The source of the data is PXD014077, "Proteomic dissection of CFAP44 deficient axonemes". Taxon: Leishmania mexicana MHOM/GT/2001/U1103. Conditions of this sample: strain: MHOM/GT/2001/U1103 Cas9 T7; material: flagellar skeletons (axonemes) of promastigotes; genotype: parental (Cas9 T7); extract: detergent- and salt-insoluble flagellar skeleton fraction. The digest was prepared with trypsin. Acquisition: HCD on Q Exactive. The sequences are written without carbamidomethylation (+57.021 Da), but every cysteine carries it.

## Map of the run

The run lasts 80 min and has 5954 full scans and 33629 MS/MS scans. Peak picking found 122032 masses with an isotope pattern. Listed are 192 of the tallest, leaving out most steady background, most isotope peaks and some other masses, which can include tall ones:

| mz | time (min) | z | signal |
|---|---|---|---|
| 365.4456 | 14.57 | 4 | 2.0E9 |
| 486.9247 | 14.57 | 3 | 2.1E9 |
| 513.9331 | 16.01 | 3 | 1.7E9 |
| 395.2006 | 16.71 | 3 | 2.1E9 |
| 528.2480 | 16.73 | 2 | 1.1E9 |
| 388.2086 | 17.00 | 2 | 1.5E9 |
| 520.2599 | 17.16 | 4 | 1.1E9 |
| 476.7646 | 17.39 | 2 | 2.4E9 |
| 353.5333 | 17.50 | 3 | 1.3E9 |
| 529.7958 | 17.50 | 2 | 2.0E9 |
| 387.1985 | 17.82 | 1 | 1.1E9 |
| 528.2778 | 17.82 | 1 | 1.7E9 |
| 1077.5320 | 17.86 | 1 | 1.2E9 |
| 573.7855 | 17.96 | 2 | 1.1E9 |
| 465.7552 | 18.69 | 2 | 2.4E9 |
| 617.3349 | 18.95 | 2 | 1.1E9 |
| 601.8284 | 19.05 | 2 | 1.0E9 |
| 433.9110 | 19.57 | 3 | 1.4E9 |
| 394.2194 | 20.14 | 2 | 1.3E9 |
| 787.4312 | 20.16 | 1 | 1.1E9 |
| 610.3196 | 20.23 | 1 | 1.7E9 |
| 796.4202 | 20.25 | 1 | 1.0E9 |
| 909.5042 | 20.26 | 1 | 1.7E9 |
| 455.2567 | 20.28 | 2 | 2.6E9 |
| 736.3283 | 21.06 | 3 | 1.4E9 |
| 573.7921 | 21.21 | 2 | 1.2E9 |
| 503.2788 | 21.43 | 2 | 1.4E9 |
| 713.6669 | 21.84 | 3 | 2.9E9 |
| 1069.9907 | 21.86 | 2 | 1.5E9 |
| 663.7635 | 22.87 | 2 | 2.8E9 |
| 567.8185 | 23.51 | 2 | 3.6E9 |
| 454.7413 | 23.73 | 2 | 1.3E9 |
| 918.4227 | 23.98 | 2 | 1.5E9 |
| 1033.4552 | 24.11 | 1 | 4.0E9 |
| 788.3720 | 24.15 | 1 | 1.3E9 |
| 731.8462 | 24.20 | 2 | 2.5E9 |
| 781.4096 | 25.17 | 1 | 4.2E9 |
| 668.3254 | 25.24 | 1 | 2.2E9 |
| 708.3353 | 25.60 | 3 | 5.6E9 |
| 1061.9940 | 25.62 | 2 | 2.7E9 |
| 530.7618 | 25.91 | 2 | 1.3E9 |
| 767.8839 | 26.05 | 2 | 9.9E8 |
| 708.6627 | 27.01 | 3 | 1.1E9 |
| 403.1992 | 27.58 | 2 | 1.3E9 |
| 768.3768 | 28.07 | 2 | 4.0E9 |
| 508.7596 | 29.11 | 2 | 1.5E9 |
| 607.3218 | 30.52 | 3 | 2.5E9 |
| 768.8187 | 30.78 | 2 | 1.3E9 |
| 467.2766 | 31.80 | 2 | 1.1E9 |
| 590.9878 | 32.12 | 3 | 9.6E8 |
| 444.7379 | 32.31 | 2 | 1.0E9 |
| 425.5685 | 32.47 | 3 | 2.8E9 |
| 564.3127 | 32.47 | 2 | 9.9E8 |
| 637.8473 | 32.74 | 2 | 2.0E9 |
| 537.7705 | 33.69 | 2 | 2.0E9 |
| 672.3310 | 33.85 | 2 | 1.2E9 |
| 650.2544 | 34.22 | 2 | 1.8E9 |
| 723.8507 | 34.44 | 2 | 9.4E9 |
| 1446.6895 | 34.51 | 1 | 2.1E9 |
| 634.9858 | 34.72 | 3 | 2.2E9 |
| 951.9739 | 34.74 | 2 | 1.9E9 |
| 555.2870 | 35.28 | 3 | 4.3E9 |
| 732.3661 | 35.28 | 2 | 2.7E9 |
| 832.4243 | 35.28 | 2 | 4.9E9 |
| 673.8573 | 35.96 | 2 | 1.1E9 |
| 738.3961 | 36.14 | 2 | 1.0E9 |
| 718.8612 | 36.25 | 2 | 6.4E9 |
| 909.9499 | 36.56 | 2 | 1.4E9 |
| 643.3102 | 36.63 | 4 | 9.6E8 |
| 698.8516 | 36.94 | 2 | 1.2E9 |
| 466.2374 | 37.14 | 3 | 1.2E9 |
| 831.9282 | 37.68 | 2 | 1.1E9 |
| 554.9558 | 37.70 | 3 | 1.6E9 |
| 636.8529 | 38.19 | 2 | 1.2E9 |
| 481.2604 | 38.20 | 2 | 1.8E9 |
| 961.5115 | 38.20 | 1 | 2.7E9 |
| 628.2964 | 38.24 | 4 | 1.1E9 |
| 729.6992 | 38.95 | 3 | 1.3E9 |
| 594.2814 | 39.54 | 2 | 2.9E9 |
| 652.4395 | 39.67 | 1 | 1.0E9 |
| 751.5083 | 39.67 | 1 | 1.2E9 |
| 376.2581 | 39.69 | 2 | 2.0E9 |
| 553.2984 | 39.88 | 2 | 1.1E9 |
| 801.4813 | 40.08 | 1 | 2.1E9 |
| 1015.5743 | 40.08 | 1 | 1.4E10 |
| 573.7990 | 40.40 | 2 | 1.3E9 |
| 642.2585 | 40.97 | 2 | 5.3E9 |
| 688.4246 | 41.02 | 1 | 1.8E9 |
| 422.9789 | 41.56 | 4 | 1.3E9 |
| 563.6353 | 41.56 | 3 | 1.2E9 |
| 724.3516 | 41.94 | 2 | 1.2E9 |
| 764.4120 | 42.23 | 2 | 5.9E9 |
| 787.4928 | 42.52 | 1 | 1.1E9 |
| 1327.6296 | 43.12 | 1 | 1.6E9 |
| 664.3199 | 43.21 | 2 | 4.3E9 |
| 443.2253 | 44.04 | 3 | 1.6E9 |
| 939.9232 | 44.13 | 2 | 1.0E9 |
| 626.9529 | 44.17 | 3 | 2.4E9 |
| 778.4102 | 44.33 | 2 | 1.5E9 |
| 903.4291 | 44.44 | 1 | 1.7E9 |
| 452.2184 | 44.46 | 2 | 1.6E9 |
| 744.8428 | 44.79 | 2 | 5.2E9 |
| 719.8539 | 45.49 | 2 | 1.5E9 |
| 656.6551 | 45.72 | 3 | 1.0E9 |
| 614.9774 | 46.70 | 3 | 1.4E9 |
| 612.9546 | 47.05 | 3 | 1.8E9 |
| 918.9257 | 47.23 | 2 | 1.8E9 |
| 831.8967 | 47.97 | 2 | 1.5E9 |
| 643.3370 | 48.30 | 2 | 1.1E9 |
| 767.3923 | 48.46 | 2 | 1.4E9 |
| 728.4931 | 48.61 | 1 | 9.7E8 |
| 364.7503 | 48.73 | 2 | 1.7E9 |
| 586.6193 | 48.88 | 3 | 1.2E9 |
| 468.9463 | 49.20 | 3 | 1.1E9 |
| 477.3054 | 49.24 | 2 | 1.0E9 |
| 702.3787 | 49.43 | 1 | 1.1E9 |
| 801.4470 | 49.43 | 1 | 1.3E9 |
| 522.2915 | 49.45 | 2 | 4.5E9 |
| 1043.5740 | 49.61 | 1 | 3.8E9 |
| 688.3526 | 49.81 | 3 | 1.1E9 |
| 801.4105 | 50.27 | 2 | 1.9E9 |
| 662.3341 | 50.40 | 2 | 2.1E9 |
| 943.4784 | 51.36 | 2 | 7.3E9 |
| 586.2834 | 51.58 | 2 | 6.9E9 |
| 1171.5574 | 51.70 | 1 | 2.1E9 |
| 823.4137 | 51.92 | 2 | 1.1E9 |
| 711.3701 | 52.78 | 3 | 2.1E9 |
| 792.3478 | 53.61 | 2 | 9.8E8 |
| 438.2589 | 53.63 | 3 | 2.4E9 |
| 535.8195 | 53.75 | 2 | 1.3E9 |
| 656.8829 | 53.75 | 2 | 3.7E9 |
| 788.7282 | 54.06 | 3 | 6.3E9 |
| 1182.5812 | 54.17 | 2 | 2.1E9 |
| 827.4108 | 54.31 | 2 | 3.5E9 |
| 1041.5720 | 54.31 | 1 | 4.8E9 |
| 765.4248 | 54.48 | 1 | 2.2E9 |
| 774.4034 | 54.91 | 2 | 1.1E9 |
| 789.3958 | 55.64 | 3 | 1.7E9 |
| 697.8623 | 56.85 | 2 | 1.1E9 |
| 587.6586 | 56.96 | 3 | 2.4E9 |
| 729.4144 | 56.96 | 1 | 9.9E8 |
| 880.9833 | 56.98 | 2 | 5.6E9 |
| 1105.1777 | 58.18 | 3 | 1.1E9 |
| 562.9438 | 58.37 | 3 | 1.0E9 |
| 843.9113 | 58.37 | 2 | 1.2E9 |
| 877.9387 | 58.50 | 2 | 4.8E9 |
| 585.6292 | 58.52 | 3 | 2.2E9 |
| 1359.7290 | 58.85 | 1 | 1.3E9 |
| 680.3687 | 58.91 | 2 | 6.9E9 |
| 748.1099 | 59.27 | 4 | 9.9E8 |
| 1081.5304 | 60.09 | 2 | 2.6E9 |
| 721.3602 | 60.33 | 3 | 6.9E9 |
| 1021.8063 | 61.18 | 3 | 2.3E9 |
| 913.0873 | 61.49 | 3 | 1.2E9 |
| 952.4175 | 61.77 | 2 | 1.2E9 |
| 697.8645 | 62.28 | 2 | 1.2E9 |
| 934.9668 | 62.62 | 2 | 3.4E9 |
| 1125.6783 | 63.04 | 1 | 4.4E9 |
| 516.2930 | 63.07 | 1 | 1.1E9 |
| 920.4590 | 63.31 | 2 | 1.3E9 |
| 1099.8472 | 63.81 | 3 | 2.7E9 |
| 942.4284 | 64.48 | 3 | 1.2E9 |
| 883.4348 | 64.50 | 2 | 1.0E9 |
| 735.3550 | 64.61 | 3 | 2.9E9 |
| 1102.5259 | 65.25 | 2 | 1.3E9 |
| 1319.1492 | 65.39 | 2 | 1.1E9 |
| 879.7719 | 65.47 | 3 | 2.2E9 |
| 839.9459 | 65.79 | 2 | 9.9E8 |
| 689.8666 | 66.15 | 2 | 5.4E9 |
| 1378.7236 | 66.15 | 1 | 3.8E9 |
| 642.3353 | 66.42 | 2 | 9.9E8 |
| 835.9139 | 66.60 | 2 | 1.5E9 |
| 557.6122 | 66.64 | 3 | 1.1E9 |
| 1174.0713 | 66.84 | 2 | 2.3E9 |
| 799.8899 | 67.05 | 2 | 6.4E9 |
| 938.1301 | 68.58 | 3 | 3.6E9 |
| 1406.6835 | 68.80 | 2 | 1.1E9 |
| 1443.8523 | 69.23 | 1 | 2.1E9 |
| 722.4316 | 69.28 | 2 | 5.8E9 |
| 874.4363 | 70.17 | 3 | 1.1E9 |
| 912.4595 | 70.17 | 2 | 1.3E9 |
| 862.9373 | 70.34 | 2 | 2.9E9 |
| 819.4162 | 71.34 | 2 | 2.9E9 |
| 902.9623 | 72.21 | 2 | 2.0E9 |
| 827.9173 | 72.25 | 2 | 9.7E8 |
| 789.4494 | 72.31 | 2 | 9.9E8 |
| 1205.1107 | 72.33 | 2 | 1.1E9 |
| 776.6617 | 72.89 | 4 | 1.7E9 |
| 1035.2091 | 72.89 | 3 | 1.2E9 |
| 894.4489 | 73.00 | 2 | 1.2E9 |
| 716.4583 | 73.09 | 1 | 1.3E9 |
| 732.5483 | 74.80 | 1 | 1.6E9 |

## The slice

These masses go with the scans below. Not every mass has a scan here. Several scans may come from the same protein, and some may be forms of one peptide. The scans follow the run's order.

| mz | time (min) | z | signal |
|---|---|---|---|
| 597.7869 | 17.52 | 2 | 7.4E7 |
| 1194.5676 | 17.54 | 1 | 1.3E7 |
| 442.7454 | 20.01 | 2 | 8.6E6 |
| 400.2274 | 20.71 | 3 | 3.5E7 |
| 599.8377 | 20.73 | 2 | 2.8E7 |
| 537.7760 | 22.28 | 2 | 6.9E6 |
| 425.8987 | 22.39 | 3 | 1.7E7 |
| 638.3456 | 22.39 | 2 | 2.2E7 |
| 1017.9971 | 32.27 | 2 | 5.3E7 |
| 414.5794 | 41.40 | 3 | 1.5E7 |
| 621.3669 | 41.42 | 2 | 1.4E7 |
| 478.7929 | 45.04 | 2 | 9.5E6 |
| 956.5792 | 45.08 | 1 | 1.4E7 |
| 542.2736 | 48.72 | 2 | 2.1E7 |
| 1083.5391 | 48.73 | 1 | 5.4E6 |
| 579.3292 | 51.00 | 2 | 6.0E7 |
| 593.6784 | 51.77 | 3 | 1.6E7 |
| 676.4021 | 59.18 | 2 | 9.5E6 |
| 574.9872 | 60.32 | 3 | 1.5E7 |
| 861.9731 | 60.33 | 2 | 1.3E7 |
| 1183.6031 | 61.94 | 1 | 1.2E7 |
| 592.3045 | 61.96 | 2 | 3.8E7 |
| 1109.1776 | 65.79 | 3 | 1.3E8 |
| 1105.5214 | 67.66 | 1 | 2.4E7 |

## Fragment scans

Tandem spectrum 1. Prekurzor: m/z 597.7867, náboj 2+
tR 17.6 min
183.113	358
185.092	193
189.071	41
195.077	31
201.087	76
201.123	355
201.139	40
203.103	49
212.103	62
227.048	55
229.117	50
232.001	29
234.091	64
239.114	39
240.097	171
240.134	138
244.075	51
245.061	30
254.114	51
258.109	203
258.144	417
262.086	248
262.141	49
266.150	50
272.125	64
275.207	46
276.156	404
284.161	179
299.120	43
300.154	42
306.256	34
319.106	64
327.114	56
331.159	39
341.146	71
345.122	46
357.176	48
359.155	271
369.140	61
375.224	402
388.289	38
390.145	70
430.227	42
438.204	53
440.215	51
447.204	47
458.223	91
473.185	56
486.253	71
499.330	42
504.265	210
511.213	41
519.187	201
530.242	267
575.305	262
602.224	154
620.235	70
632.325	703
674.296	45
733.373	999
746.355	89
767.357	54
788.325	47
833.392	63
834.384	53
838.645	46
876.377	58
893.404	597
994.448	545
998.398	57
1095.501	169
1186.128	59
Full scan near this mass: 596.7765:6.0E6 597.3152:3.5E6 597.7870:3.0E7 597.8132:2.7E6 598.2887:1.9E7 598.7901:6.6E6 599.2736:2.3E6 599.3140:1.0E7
Assignments: y2 (276.156), y3 (375.224), y4 (504.265), y5 (575.305), y6 (632.325), y7 (733.373), y8 (893.404), y8^2 (447.204), y9 (994.448), y10 (1095.501), b2 (201.123), y2-18 (258.144), y4-18 (486.253), y8-17 (876.377), y8-18^2 (438.204), b2-18 (183.113), b3-18 (284.161), TT-18 internal (185.092), AE internal (201.087), TT internal (203.103), EV internal (229.117), TC-28 internal (234.091), GAE-18 internal (240.097), TC-18 internal (244.075), GAE internal (258.109), TC internal (262.086), AEV internal (300.154), CTG internal (319.106), GAEV internal (357.176), TGAE internal (359.155), CTGA internal (390.145)
Plausible peptides:
1) VTTCTGAEVEK (99%)

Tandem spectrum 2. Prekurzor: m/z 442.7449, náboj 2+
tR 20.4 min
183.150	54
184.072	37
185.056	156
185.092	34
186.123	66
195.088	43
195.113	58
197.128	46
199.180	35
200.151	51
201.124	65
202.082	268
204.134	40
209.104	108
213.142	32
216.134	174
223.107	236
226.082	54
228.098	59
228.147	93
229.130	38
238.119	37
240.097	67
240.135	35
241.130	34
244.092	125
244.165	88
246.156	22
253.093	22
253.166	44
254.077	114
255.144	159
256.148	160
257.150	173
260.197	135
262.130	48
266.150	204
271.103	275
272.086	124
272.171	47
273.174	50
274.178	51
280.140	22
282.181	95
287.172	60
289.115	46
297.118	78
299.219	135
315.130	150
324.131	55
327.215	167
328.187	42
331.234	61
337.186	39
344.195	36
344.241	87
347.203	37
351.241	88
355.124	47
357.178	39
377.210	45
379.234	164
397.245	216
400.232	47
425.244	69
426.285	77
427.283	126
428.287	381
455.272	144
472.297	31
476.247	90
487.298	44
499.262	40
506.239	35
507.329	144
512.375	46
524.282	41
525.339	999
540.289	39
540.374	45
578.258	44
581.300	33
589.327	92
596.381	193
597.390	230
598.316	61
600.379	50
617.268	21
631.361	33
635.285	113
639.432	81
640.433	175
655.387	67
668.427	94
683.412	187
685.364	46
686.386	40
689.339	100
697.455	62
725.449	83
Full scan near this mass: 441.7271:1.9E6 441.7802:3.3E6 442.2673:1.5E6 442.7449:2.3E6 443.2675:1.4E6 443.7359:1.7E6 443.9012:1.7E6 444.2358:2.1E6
Assignments: y2 (260.197), y3 (331.234), y4 (428.287), y5 (525.339), y6 (596.381), y7 (683.412), b2 (202.082), b3 (289.115), b2-18 (184.072), b2-17 (185.056), b3-18 (271.103), b3-17 (272.086), APP internal (266.150), PAL internal (282.181), APPA internal (337.186), PPAL internal (379.234)
Plausible peptides:
1) SNSAPPALK (99%)

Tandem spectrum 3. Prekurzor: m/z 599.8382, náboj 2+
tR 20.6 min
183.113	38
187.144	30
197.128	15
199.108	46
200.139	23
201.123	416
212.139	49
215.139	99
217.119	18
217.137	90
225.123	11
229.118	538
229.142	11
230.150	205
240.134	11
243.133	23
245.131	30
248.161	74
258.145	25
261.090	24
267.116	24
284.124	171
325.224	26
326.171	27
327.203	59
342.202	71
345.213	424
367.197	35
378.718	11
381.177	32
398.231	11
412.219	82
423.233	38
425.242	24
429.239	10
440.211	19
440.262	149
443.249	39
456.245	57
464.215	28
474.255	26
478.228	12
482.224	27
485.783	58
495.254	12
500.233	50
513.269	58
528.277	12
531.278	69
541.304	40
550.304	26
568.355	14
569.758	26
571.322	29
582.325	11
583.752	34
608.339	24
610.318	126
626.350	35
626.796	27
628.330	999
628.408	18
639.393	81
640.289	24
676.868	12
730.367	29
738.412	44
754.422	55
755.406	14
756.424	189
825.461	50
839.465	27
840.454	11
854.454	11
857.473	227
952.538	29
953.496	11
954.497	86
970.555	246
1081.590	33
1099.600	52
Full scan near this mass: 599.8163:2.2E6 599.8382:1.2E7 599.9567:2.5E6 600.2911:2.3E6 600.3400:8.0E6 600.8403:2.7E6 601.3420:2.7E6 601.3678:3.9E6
Assignments: y2 (248.161), y3 (345.213), y4 (474.255), y5 (531.278), y6 (628.330), y7 (756.424), y7^2 (378.718), y8 (857.473), y8^2 (429.239), y9 (970.555), y9^2 (485.783), y10 (1099.600), y10^2 (550.304), b2 (229.118), b3 (342.202), b4 (443.249), b8 (854.454), y2-18 (230.150), y3-18 (327.203), y4-18 (456.245), y5-18 (513.269), y6-18 (610.318), y7-18 (738.412), y8-18 (839.465), y8-17 (840.454), y9-18 (952.538), y10-18 (1081.590), b4-18 (425.242), a2 (201.123), LT-28 internal (187.144), LT-18 internal (197.128), PT internal (199.108), LT internal (215.139), EL-18 internal (225.123), EL internal (243.133), PGE internal (284.124), PGEP internal (381.177), KPGE internal (412.219), PGEPT internal (482.224)
Plausible peptides:
1) VELTKPGEPTK (99%)

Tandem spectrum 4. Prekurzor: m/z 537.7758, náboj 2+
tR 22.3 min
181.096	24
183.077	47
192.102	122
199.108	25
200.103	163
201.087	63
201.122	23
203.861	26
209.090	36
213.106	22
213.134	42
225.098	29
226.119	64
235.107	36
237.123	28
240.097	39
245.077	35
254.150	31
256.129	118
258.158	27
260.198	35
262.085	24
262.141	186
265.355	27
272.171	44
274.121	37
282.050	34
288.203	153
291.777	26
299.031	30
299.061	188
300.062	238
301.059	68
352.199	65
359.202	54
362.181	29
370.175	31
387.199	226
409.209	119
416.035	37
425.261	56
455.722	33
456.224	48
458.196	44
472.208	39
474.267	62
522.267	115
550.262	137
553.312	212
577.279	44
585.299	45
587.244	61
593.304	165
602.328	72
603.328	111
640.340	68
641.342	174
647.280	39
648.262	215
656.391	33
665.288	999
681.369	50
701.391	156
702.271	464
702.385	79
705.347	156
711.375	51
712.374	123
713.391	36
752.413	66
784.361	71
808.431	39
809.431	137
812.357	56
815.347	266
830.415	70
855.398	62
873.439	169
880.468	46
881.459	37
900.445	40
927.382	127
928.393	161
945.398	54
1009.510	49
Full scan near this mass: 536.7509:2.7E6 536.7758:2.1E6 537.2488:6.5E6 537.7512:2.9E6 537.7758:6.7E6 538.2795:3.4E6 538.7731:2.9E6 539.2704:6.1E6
Assignments: y2 (260.198), b2 (245.077), b5 (587.244), b6 (702.271), b7 (815.347), b8-18^2 (455.722)
Plausible peptides:
1) DEARDDIIK (65%)

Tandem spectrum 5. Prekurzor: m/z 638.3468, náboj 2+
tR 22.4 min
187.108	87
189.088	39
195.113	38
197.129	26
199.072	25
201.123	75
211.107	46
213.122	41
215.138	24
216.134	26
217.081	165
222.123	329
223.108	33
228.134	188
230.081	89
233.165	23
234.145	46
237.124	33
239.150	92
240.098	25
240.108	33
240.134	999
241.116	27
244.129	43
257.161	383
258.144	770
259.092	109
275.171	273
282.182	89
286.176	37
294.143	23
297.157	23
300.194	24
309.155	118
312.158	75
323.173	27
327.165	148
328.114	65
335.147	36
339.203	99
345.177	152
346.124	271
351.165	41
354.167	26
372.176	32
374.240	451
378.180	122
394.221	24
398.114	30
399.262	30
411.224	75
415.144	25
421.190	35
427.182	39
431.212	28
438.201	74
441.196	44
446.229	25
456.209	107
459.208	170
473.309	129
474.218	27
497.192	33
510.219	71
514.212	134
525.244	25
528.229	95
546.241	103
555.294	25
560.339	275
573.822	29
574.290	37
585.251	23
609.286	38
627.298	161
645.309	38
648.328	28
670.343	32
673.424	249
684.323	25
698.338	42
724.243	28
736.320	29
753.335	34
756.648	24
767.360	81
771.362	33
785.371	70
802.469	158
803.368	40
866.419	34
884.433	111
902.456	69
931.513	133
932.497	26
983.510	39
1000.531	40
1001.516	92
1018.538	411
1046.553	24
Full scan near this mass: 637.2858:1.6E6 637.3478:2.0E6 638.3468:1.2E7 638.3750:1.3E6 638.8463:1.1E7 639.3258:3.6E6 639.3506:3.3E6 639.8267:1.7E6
Assignments: y2 (275.171), y3 (374.240), y4 (473.309), y5 (560.339), y6 (673.424), y7 (802.469), y8 (931.513), y9 (1018.538), y10^2 (573.822), b2 (258.144), b3 (345.177), b4 (474.218), b7 (803.368), b8 (902.456), b9 (1001.516), y2-18 (257.161), y9-18 (1000.531), b2-18 (240.134), b2-17 (241.116), b3-18 (327.165), b4-18 (456.209), b5-18 (585.251), b6-18 (698.338), b7-18 (785.371), b8-18 (884.433), b9-18 (983.510), SV internal (187.108), SE-28 internal (189.088), SE-18 internal (199.072), LS internal (201.123), KS internal (216.134), SE internal (217.081), VQ internal (228.134), EE internal (259.092), LSV-18 internal (282.182), SVV internal (286.176), LSV internal (300.194), SEE-18 internal (328.114), SEE internal (346.124), EEL-18 internal (354.167), EEL internal (372.176), LSVV internal (399.262), SEEL internal (459.208)
Plausible peptides:
1) EKSEELSVVQK (99%)

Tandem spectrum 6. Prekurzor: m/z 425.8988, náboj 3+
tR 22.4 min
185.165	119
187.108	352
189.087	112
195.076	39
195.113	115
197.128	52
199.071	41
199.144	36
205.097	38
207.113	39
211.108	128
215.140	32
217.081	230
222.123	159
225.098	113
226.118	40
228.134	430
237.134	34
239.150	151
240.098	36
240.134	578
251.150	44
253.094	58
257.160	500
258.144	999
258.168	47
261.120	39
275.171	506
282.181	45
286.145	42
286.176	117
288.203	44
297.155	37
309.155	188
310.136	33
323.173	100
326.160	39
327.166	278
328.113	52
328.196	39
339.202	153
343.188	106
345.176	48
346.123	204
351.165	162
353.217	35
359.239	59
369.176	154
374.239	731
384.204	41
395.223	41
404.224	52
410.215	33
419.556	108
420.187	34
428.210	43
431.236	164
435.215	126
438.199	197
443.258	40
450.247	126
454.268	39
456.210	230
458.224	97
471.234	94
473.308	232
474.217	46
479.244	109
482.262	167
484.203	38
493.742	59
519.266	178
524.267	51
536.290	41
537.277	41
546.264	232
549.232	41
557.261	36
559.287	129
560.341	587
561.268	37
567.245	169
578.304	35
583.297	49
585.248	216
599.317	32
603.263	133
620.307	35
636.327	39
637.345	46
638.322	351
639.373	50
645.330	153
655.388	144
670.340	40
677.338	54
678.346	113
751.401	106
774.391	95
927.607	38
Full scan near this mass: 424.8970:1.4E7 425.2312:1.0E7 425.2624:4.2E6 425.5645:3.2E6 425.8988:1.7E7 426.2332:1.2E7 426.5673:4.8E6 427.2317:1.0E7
The same neutral mass as scan 5, in a different charge state and at about the same time. Recurring here: that scan's b2, b3, b4, y2, y3, y4 and y5.
Assignments: y2 (275.171), y3 (374.239), y4 (473.308), y5 (560.341), b2 (258.144), b3 (345.176), b4 (474.217), b5 (603.263), y2-18 (257.160), b2-18 (240.134), b3-18 (327.166), b4-18 (456.210), b5-18 (585.248), SVV internal (286.176), SEE-18 internal (328.113), SEE internal (346.123)
Plausible peptides:
1) EKSEELSVVQK (99%)
Probable second peptide in the scan: RWRPGTCAIR (3+), giving y2 (288.203), b2 (343.188), y3 (359.239), y4 (519.266), y6 (677.338), y7 (774.391)

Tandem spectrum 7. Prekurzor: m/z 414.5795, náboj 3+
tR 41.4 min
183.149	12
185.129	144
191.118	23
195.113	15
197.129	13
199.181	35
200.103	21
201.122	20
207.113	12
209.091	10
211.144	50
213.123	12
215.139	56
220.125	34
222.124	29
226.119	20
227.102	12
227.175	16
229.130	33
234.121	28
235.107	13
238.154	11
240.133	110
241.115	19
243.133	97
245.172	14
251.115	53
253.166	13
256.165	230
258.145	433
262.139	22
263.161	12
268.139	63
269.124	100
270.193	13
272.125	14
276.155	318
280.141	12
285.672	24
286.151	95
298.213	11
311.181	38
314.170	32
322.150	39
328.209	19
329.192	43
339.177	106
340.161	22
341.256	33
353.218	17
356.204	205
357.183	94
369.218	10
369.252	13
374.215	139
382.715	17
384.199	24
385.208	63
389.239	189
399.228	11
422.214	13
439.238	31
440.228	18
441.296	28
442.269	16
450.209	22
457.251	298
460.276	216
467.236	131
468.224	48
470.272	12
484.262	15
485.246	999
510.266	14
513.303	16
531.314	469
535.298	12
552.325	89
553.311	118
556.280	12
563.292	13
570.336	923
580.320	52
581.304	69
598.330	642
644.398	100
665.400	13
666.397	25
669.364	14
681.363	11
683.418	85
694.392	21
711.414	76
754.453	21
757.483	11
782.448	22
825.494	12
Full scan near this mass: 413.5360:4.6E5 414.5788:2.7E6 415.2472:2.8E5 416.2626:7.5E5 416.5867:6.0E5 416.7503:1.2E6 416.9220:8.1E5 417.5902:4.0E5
Assignments: y2 (276.155), y3 (389.239), y4 (460.276), y5 (531.314), y6 (644.398), y7 (757.483), b2 (286.151), b4 (485.246), b5 (598.330), b6 (711.414), b7 (782.448), y2-18 (258.145), y4-18 (442.269), y5-18 (513.303), b2-18 (268.139), b2-17 (269.124), b3-18 (339.177), b3-17 (340.161), b4-18 (467.236), b4-17 (468.224), b4-18^2 (234.121), b5-18 (580.320), b5-17 (581.304), b6-17 (694.392), a3 (329.192), a4 (457.251), a5 (570.336), a6 (683.418), a7 (754.453), LA internal (185.129), LL-28 internal (199.181), AQ internal (200.103), IE-28 internal (215.139), LL internal (227.175), IE internal (243.133), LAA internal (256.165), LLA internal (298.213), AIE internal (314.170), RAQ internal (356.204), LLAA internal (369.252), AAIE internal (385.208)
Plausible peptides:
1) ERAQLLAAIEK (99%)

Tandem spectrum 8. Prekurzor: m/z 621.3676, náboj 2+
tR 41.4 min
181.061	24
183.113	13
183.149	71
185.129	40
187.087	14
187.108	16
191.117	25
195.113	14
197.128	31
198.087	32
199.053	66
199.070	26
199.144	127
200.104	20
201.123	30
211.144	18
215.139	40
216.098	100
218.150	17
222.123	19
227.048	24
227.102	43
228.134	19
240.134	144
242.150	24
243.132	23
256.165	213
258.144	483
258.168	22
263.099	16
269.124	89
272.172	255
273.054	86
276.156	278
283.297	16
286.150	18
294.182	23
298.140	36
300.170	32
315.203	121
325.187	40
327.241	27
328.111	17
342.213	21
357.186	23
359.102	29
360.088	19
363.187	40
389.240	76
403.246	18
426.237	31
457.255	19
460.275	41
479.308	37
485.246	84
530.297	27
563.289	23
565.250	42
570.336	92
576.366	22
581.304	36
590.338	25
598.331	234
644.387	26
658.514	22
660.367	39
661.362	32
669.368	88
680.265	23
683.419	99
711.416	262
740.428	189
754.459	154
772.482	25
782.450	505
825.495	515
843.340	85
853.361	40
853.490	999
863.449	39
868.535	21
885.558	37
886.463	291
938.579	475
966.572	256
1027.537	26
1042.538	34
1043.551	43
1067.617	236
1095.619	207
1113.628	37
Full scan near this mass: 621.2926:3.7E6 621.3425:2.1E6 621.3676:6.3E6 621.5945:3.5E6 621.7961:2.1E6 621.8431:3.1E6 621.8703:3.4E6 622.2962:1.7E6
The same neutral mass as scan 7, at another charge and at about the same time. Recurring here: scan 7's b2, b4, b5, b6, b7, y2, y3 and y4.
Assignments: y2 (276.156), y3 (389.240), y4 (460.275), b2 (286.150), b3 (357.186), b4 (485.246), b5 (598.331), b6 (711.416), b7 (782.450), b8 (853.490), b9 (966.572), b10 (1095.619), y2-18 (258.144), b2-17 (269.124), b5-17 (581.304), a4 (457.255), a5 (570.336), a6 (683.419), a7 (754.459), a8 (825.495), a9 (938.579), a10 (1067.617), LA internal (185.129), AQ internal (200.104), IE-28 internal (215.139), QL internal (242.150), IE internal (243.132), LAA internal (256.165)
Plausible peptides:
1) ERAQLLAAIEK (85%)
2) REAQLLAAIEK (10%)
The order of two neighbouring residues is in doubt.

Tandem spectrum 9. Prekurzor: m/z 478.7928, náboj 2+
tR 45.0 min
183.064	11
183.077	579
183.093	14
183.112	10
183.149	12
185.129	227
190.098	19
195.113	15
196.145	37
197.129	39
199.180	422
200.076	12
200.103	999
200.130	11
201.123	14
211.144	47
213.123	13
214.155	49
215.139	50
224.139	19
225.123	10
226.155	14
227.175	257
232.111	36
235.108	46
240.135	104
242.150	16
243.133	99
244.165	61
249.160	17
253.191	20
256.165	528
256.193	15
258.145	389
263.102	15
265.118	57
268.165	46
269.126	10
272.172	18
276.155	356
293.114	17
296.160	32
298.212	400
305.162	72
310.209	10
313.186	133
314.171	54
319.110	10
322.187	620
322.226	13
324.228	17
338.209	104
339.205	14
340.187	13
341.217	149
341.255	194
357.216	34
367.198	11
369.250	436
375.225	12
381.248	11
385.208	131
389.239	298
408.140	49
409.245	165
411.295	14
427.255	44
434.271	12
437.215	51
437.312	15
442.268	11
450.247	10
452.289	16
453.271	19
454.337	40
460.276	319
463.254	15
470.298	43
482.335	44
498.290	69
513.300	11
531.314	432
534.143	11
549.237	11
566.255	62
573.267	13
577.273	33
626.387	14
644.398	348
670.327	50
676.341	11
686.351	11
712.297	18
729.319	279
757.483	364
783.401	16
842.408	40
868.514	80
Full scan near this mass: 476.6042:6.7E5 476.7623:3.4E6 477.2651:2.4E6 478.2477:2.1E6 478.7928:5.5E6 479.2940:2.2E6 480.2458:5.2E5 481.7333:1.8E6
Against scan 7, the neutral mass is about 285.15 Da lighter. Recurring here: scan 7's y2, y3, y4, y5, y6 and y7. Shifted by that mass: scan 7's b4 to 200.103 (b2 here), b5 to 313.186 (b3 here).
Assignments: y2 (276.155), y3 (389.239), y4 (460.276), y5 (531.314), y6 (644.398), y7 (757.483), b2 (200.103), b3 (313.186), y2-18 (258.145), y4-18 (442.268), y5-18 (513.300), y6-18 (626.387), y8-17 (868.514), y8-18^2 (434.271), b2-17 (183.077), b3-17 (296.160), b4-17 (409.245), LA internal (185.129), QL-28 internal (214.155), IE-28 internal (215.139), IE-18 internal (225.123), QL internal (242.150), IE internal (243.133), LAA internal (256.165), LLA internal (298.212), AIE internal (314.171), LLAA internal (369.250), AAIE internal (385.208)
Plausible peptides:
1) AQLLAAIEK (99%)
Probable second peptide in the scan: LIYEDFR (2+), giving b2 (227.175), y2 (322.187), y3 (437.215), y4 (566.255), y5 (729.319), y6 (842.408)

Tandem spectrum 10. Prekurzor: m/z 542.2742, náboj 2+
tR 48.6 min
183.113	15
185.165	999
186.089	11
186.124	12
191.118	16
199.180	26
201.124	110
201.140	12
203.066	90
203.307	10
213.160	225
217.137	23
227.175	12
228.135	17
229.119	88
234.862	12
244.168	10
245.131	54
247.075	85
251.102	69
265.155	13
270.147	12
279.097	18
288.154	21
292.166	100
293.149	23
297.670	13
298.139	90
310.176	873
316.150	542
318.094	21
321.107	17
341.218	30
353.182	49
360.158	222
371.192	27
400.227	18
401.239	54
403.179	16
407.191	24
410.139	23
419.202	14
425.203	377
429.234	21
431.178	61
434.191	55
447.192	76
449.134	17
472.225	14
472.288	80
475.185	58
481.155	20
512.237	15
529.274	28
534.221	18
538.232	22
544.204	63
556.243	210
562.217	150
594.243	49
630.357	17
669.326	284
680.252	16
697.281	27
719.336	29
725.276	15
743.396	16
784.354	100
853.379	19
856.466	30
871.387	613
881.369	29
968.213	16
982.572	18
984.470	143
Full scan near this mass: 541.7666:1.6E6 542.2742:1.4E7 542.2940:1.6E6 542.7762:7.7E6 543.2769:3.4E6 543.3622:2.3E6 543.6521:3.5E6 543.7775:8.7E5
Assignments: y2 (310.176), y3 (425.203), y4 (556.243), y5 (669.326), y6 (784.354), y7 (871.387), y8 (984.470), b2 (213.160), y2-18 (292.166), y2-17 (293.149), y3-18 (407.191), y4-18 (538.232), y7-18 (853.379), a2 (185.165), LS-18 internal (183.113), LS internal (201.124), SD internal (203.066), LM-28 internal (217.137), DL internal (229.119), LM internal (245.131), MD internal (247.075), DY-28 internal (251.102), DY internal (279.097), LSD-18 internal (298.139), LSD internal (316.150), DLM internal (360.158), MDY internal (410.139), LSDL internal (429.234), SDLM internal (447.192), DLMD internal (475.185)
Plausible peptides:
1) VLSDLMDYK (99%)

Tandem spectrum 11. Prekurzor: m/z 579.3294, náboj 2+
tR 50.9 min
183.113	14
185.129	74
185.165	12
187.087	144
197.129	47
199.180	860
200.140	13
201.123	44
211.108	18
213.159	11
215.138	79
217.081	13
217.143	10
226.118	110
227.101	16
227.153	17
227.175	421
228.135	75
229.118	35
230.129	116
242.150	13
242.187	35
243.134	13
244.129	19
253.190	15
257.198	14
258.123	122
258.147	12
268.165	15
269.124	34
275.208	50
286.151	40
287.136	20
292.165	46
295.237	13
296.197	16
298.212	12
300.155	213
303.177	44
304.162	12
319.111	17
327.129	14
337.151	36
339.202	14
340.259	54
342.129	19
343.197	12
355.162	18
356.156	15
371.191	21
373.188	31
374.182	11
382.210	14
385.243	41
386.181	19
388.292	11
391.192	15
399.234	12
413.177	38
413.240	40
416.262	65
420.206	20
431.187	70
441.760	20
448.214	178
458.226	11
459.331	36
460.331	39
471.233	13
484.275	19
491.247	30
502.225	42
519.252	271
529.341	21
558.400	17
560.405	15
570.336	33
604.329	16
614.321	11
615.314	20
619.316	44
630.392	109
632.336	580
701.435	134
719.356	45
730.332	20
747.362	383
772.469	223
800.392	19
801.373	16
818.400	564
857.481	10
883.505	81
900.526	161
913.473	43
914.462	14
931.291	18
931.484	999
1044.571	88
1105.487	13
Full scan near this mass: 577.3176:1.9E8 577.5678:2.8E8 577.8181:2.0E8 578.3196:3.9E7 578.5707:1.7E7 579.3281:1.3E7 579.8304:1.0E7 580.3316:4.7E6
Assignments: y2 (304.162), y3 (391.192), y4 (448.214), y5 (519.252), y6 (632.336), y7 (747.362), y7^2 (374.182), y8 (818.400), y9 (931.484), y10 (1044.571), b2 (227.175), b3 (340.259), y2-18 (286.151), y2-17 (287.136), y4-17 (431.187), y5-17 (502.225), y6-18 (614.321), y6-17 (615.314), y7-17 (730.332), y8-18 (800.392), y8-17 (801.373), y9-18 (913.473), y9-17 (914.462), a2 (199.180), LA internal (185.129), DL-28 internal (201.123), SE internal (217.081), DL internal (229.118), LAG internal (242.150), ILA internal (298.212), LAD internal (300.155), ADLA internal (371.191), ILAD internal (413.240)
Plausible peptides:
1) IILADLAGSER (99%)

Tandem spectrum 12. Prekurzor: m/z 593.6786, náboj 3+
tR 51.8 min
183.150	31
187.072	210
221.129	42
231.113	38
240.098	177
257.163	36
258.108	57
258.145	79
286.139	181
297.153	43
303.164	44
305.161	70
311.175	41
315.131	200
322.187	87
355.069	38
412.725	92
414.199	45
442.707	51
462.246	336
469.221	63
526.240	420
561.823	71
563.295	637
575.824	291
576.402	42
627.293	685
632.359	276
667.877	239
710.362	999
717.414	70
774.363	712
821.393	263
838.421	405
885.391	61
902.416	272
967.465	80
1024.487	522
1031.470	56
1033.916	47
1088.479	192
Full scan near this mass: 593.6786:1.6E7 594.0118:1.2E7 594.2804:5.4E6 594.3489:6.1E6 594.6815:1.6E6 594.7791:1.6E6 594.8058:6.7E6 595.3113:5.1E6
Assignments: b7^2 (412.725), b11^2 (575.824), b12^2 (632.359), b13^2 (667.877), b14^2 (717.414), y2-17 (258.145), b5-17^2 (311.175)
Plausible peptides:
1) DRRLPADVAGVLAVAQK (80%)
Probable second peptide in the scan: VGEQFTGM(+15.99)FR (2+), giving b3 (286.139), y2 (322.187), b4 (414.199), y3 (469.221), y4 (526.240), y5 (627.293), y6 (774.363), y7 (902.416), y9 (1088.479)

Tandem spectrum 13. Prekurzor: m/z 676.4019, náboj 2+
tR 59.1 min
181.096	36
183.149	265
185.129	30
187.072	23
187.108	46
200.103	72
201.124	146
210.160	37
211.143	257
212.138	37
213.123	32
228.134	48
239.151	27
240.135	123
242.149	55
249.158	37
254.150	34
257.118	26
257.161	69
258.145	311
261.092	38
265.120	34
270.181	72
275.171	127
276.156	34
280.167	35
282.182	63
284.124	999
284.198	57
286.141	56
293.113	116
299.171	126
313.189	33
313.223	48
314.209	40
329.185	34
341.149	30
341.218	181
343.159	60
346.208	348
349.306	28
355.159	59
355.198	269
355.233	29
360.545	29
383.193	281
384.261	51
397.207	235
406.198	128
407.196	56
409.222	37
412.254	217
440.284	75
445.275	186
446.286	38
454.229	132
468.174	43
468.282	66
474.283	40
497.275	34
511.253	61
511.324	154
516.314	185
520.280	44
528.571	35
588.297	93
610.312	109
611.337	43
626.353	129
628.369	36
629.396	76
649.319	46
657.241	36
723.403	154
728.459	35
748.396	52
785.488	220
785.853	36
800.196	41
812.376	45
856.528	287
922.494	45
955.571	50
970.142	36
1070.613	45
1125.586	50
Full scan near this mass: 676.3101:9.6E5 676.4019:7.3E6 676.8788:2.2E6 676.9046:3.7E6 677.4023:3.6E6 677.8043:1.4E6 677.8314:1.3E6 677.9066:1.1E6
Assignments: y2 (275.171), y3 (346.208), y4 (445.275), y5 (516.314), y6 (629.396), y7 (728.459), y8 (785.488), y9 (856.528), y11 (1070.613), b2 (211.143), b3 (282.182), b4 (397.207), b8 (723.403), y2-18 (257.161), y2-17 (258.145), y3-17 (329.185), y13-17^2 (611.337), a2 (183.149), VAG internal (228.134), AVA internal (242.149), GVL internal (270.181), PAD internal (284.124), VLA internal (284.198), ADV internal (286.141), VAQ internal (299.171), AGVL internal (341.218), DVAG internal (343.159), LAVA internal (355.233), PADV internal (383.193), PADVA internal (454.229), PADVAG internal (511.253)
Plausible peptides:
1) LPADVAGVLAVAQK (99%)
Probable second peptide in the scan: KVSILYELMEK (2+), giving y2 (276.156), y3 (407.196), y4 (520.280), y5 (649.319), y9 (1125.586)

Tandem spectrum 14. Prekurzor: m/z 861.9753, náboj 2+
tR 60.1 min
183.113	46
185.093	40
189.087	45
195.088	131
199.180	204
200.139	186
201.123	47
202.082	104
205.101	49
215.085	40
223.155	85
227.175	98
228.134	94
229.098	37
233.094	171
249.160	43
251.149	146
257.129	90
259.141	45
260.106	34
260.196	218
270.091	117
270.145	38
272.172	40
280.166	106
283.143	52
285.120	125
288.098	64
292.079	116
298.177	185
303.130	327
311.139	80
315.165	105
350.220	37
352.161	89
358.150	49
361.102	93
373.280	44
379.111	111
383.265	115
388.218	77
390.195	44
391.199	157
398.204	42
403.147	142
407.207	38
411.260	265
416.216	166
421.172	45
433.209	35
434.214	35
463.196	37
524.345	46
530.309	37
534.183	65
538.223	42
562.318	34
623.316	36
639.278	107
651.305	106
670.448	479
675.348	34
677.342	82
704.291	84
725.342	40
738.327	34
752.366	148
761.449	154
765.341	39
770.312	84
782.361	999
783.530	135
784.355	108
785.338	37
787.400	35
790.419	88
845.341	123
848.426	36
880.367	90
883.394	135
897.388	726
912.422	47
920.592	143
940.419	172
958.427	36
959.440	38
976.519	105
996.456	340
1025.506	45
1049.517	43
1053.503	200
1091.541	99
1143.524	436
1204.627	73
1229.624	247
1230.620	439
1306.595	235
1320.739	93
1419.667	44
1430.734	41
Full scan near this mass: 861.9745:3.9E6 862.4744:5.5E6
Assignments: y2 (260.196), y3 (373.280), y6 (670.448), y7 (783.530), y8 (920.592), y12 (1320.739), b7 (704.291), b9 (940.419), b10 (1053.503), a9 (912.422), a10 (1025.506)
Plausible peptides:
1) AVMTGEDVHLPSLIIK (90%)

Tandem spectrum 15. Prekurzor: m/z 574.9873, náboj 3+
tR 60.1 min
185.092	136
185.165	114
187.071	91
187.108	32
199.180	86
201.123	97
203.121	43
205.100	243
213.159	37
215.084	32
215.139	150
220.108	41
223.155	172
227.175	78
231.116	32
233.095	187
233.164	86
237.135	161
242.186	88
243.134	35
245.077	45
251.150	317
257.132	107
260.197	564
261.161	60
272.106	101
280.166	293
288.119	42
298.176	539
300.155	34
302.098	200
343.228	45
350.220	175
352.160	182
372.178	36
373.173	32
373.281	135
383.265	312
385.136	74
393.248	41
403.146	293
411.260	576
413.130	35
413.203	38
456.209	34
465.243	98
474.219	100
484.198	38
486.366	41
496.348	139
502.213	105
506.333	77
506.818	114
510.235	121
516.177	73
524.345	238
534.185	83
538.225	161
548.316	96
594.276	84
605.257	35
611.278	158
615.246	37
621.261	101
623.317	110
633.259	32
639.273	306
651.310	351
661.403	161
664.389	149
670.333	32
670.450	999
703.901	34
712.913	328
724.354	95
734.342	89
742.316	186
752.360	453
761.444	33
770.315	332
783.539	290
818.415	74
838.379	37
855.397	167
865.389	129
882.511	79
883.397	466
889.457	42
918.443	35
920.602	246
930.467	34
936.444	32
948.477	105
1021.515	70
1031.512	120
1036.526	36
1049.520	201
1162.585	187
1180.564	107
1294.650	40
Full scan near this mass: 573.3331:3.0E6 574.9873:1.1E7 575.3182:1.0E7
The same neutral mass as scan 14, in a different charge state and at about the same time. The peaks in common include scan 14's y2, y3, y6 and y7.
Assignments: y2 (260.197), y3 (373.281), y4 (486.366), y6 (670.450), y7 (783.539), y2-18 (242.186), y7-18^2 (383.265)
Plausible peptides:
1) AVMTGEDVHLPSLIIK (90%)

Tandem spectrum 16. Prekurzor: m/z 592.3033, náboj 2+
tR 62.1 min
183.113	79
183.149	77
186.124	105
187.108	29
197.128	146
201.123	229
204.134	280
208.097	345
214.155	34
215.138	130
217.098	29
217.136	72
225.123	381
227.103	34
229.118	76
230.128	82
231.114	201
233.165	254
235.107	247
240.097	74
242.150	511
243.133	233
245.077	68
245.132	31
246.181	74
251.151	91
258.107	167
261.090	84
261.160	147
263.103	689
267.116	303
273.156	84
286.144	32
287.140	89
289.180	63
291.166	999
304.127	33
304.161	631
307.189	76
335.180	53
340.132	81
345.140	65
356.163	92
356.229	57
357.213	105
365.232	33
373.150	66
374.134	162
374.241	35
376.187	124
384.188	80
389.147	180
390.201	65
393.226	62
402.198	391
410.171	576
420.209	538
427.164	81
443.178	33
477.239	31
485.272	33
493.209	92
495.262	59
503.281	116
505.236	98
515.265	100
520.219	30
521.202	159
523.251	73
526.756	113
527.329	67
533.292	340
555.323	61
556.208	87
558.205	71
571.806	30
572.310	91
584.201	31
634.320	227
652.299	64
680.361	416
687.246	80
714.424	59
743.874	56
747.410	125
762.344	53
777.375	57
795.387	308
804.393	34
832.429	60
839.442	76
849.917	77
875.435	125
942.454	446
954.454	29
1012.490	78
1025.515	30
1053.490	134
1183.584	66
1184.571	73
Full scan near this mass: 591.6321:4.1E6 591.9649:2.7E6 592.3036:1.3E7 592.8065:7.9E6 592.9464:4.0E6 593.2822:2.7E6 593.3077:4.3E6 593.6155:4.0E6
Assignments: y2 (204.134), y3 (291.166), y4 (420.209), y5 (533.292), y6 (680.361), y7 (795.387), y8 (942.454), b2 (242.150), y2-18 (186.124), y2-17 (187.108), y3-18 (273.156), y4-18 (402.198), y7-18 (777.375), y9-17 (1053.490), y9-18^2 (526.756), b2-17 (225.123), b7-18 (875.435), a2 (214.155), DFL internal (376.187), FLE internal (390.201), FDF internal (410.171), FDFL internal (523.251)
Plausible peptides:
1) LQFDFLESGK (99%)

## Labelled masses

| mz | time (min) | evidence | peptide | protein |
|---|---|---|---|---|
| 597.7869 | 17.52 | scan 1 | VTTCTGAEVEK | Kinesin (E9B687) |
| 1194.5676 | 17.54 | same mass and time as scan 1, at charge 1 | VTTCTGAEVEK | Kinesin (E9B687) |
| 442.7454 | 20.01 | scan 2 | SNSAPPALK | Kinesin (E9B687) |
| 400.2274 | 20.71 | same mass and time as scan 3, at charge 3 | VELTKPGEPTK | Kinesin (E9B687) |
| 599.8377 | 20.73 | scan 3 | VELTKPGEPTK | Kinesin (E9B687) |
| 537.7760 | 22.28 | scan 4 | DEARDDIIK (uncertain) | Kinesin (E9B687), if the peptide is right |
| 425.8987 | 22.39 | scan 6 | EKSEELSVVQK | Kinesin (E9B687) |
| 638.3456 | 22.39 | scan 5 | EKSEELSVVQK | Kinesin (E9B687) |
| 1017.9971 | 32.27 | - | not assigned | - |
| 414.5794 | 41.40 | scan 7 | ERAQLLAAIEK | Kinesin (E9B687) |
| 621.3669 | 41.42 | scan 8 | ERAQLLAAIEK | Kinesin (E9B687) |
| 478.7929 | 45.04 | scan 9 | AQLLAAIEK | Kinesin (E9B687) |
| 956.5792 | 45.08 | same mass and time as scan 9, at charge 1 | AQLLAAIEK | Kinesin (E9B687) |
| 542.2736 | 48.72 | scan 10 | VLSDLMDYK | Kinesin (E9B687) |
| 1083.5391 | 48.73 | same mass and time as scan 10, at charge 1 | VLSDLMDYK | Kinesin (E9B687) |
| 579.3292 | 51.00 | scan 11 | IILADLAGSER | Kinesin (E9B687) |
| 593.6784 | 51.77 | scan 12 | DRRLPADVAGVLAVAQK (uncertain) | Kinesin (E9B687), if the peptide is right |
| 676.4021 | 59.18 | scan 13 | LPADVAGVLAVAQK | Kinesin (E9B687) |
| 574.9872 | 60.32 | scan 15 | AVMTGEDVHLPSLIIK | Kinesin (E9B687) |
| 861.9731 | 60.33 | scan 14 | AVMTGEDVHLPSLIIK | Kinesin (E9B687) |
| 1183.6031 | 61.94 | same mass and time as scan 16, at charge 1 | LQFDFLESGK | Kinesin (E9B687) |
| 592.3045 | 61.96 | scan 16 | LQFDFLESGK | Kinesin (E9B687) |
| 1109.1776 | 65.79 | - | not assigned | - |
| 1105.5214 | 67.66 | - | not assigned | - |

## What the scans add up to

- Scans 1, 2, 3, 5, 6, 7, 8, 9, 10, 11, 13, 14, 15 and 16: 11 peptides of Kinesin (LMXM_34_2090, E9B687). These scans cover residues 47-57, 134-142, 174-198, 311-321, 411-431 and 486-521 of its 691 residues. Scans 4 and 12 may belong here too.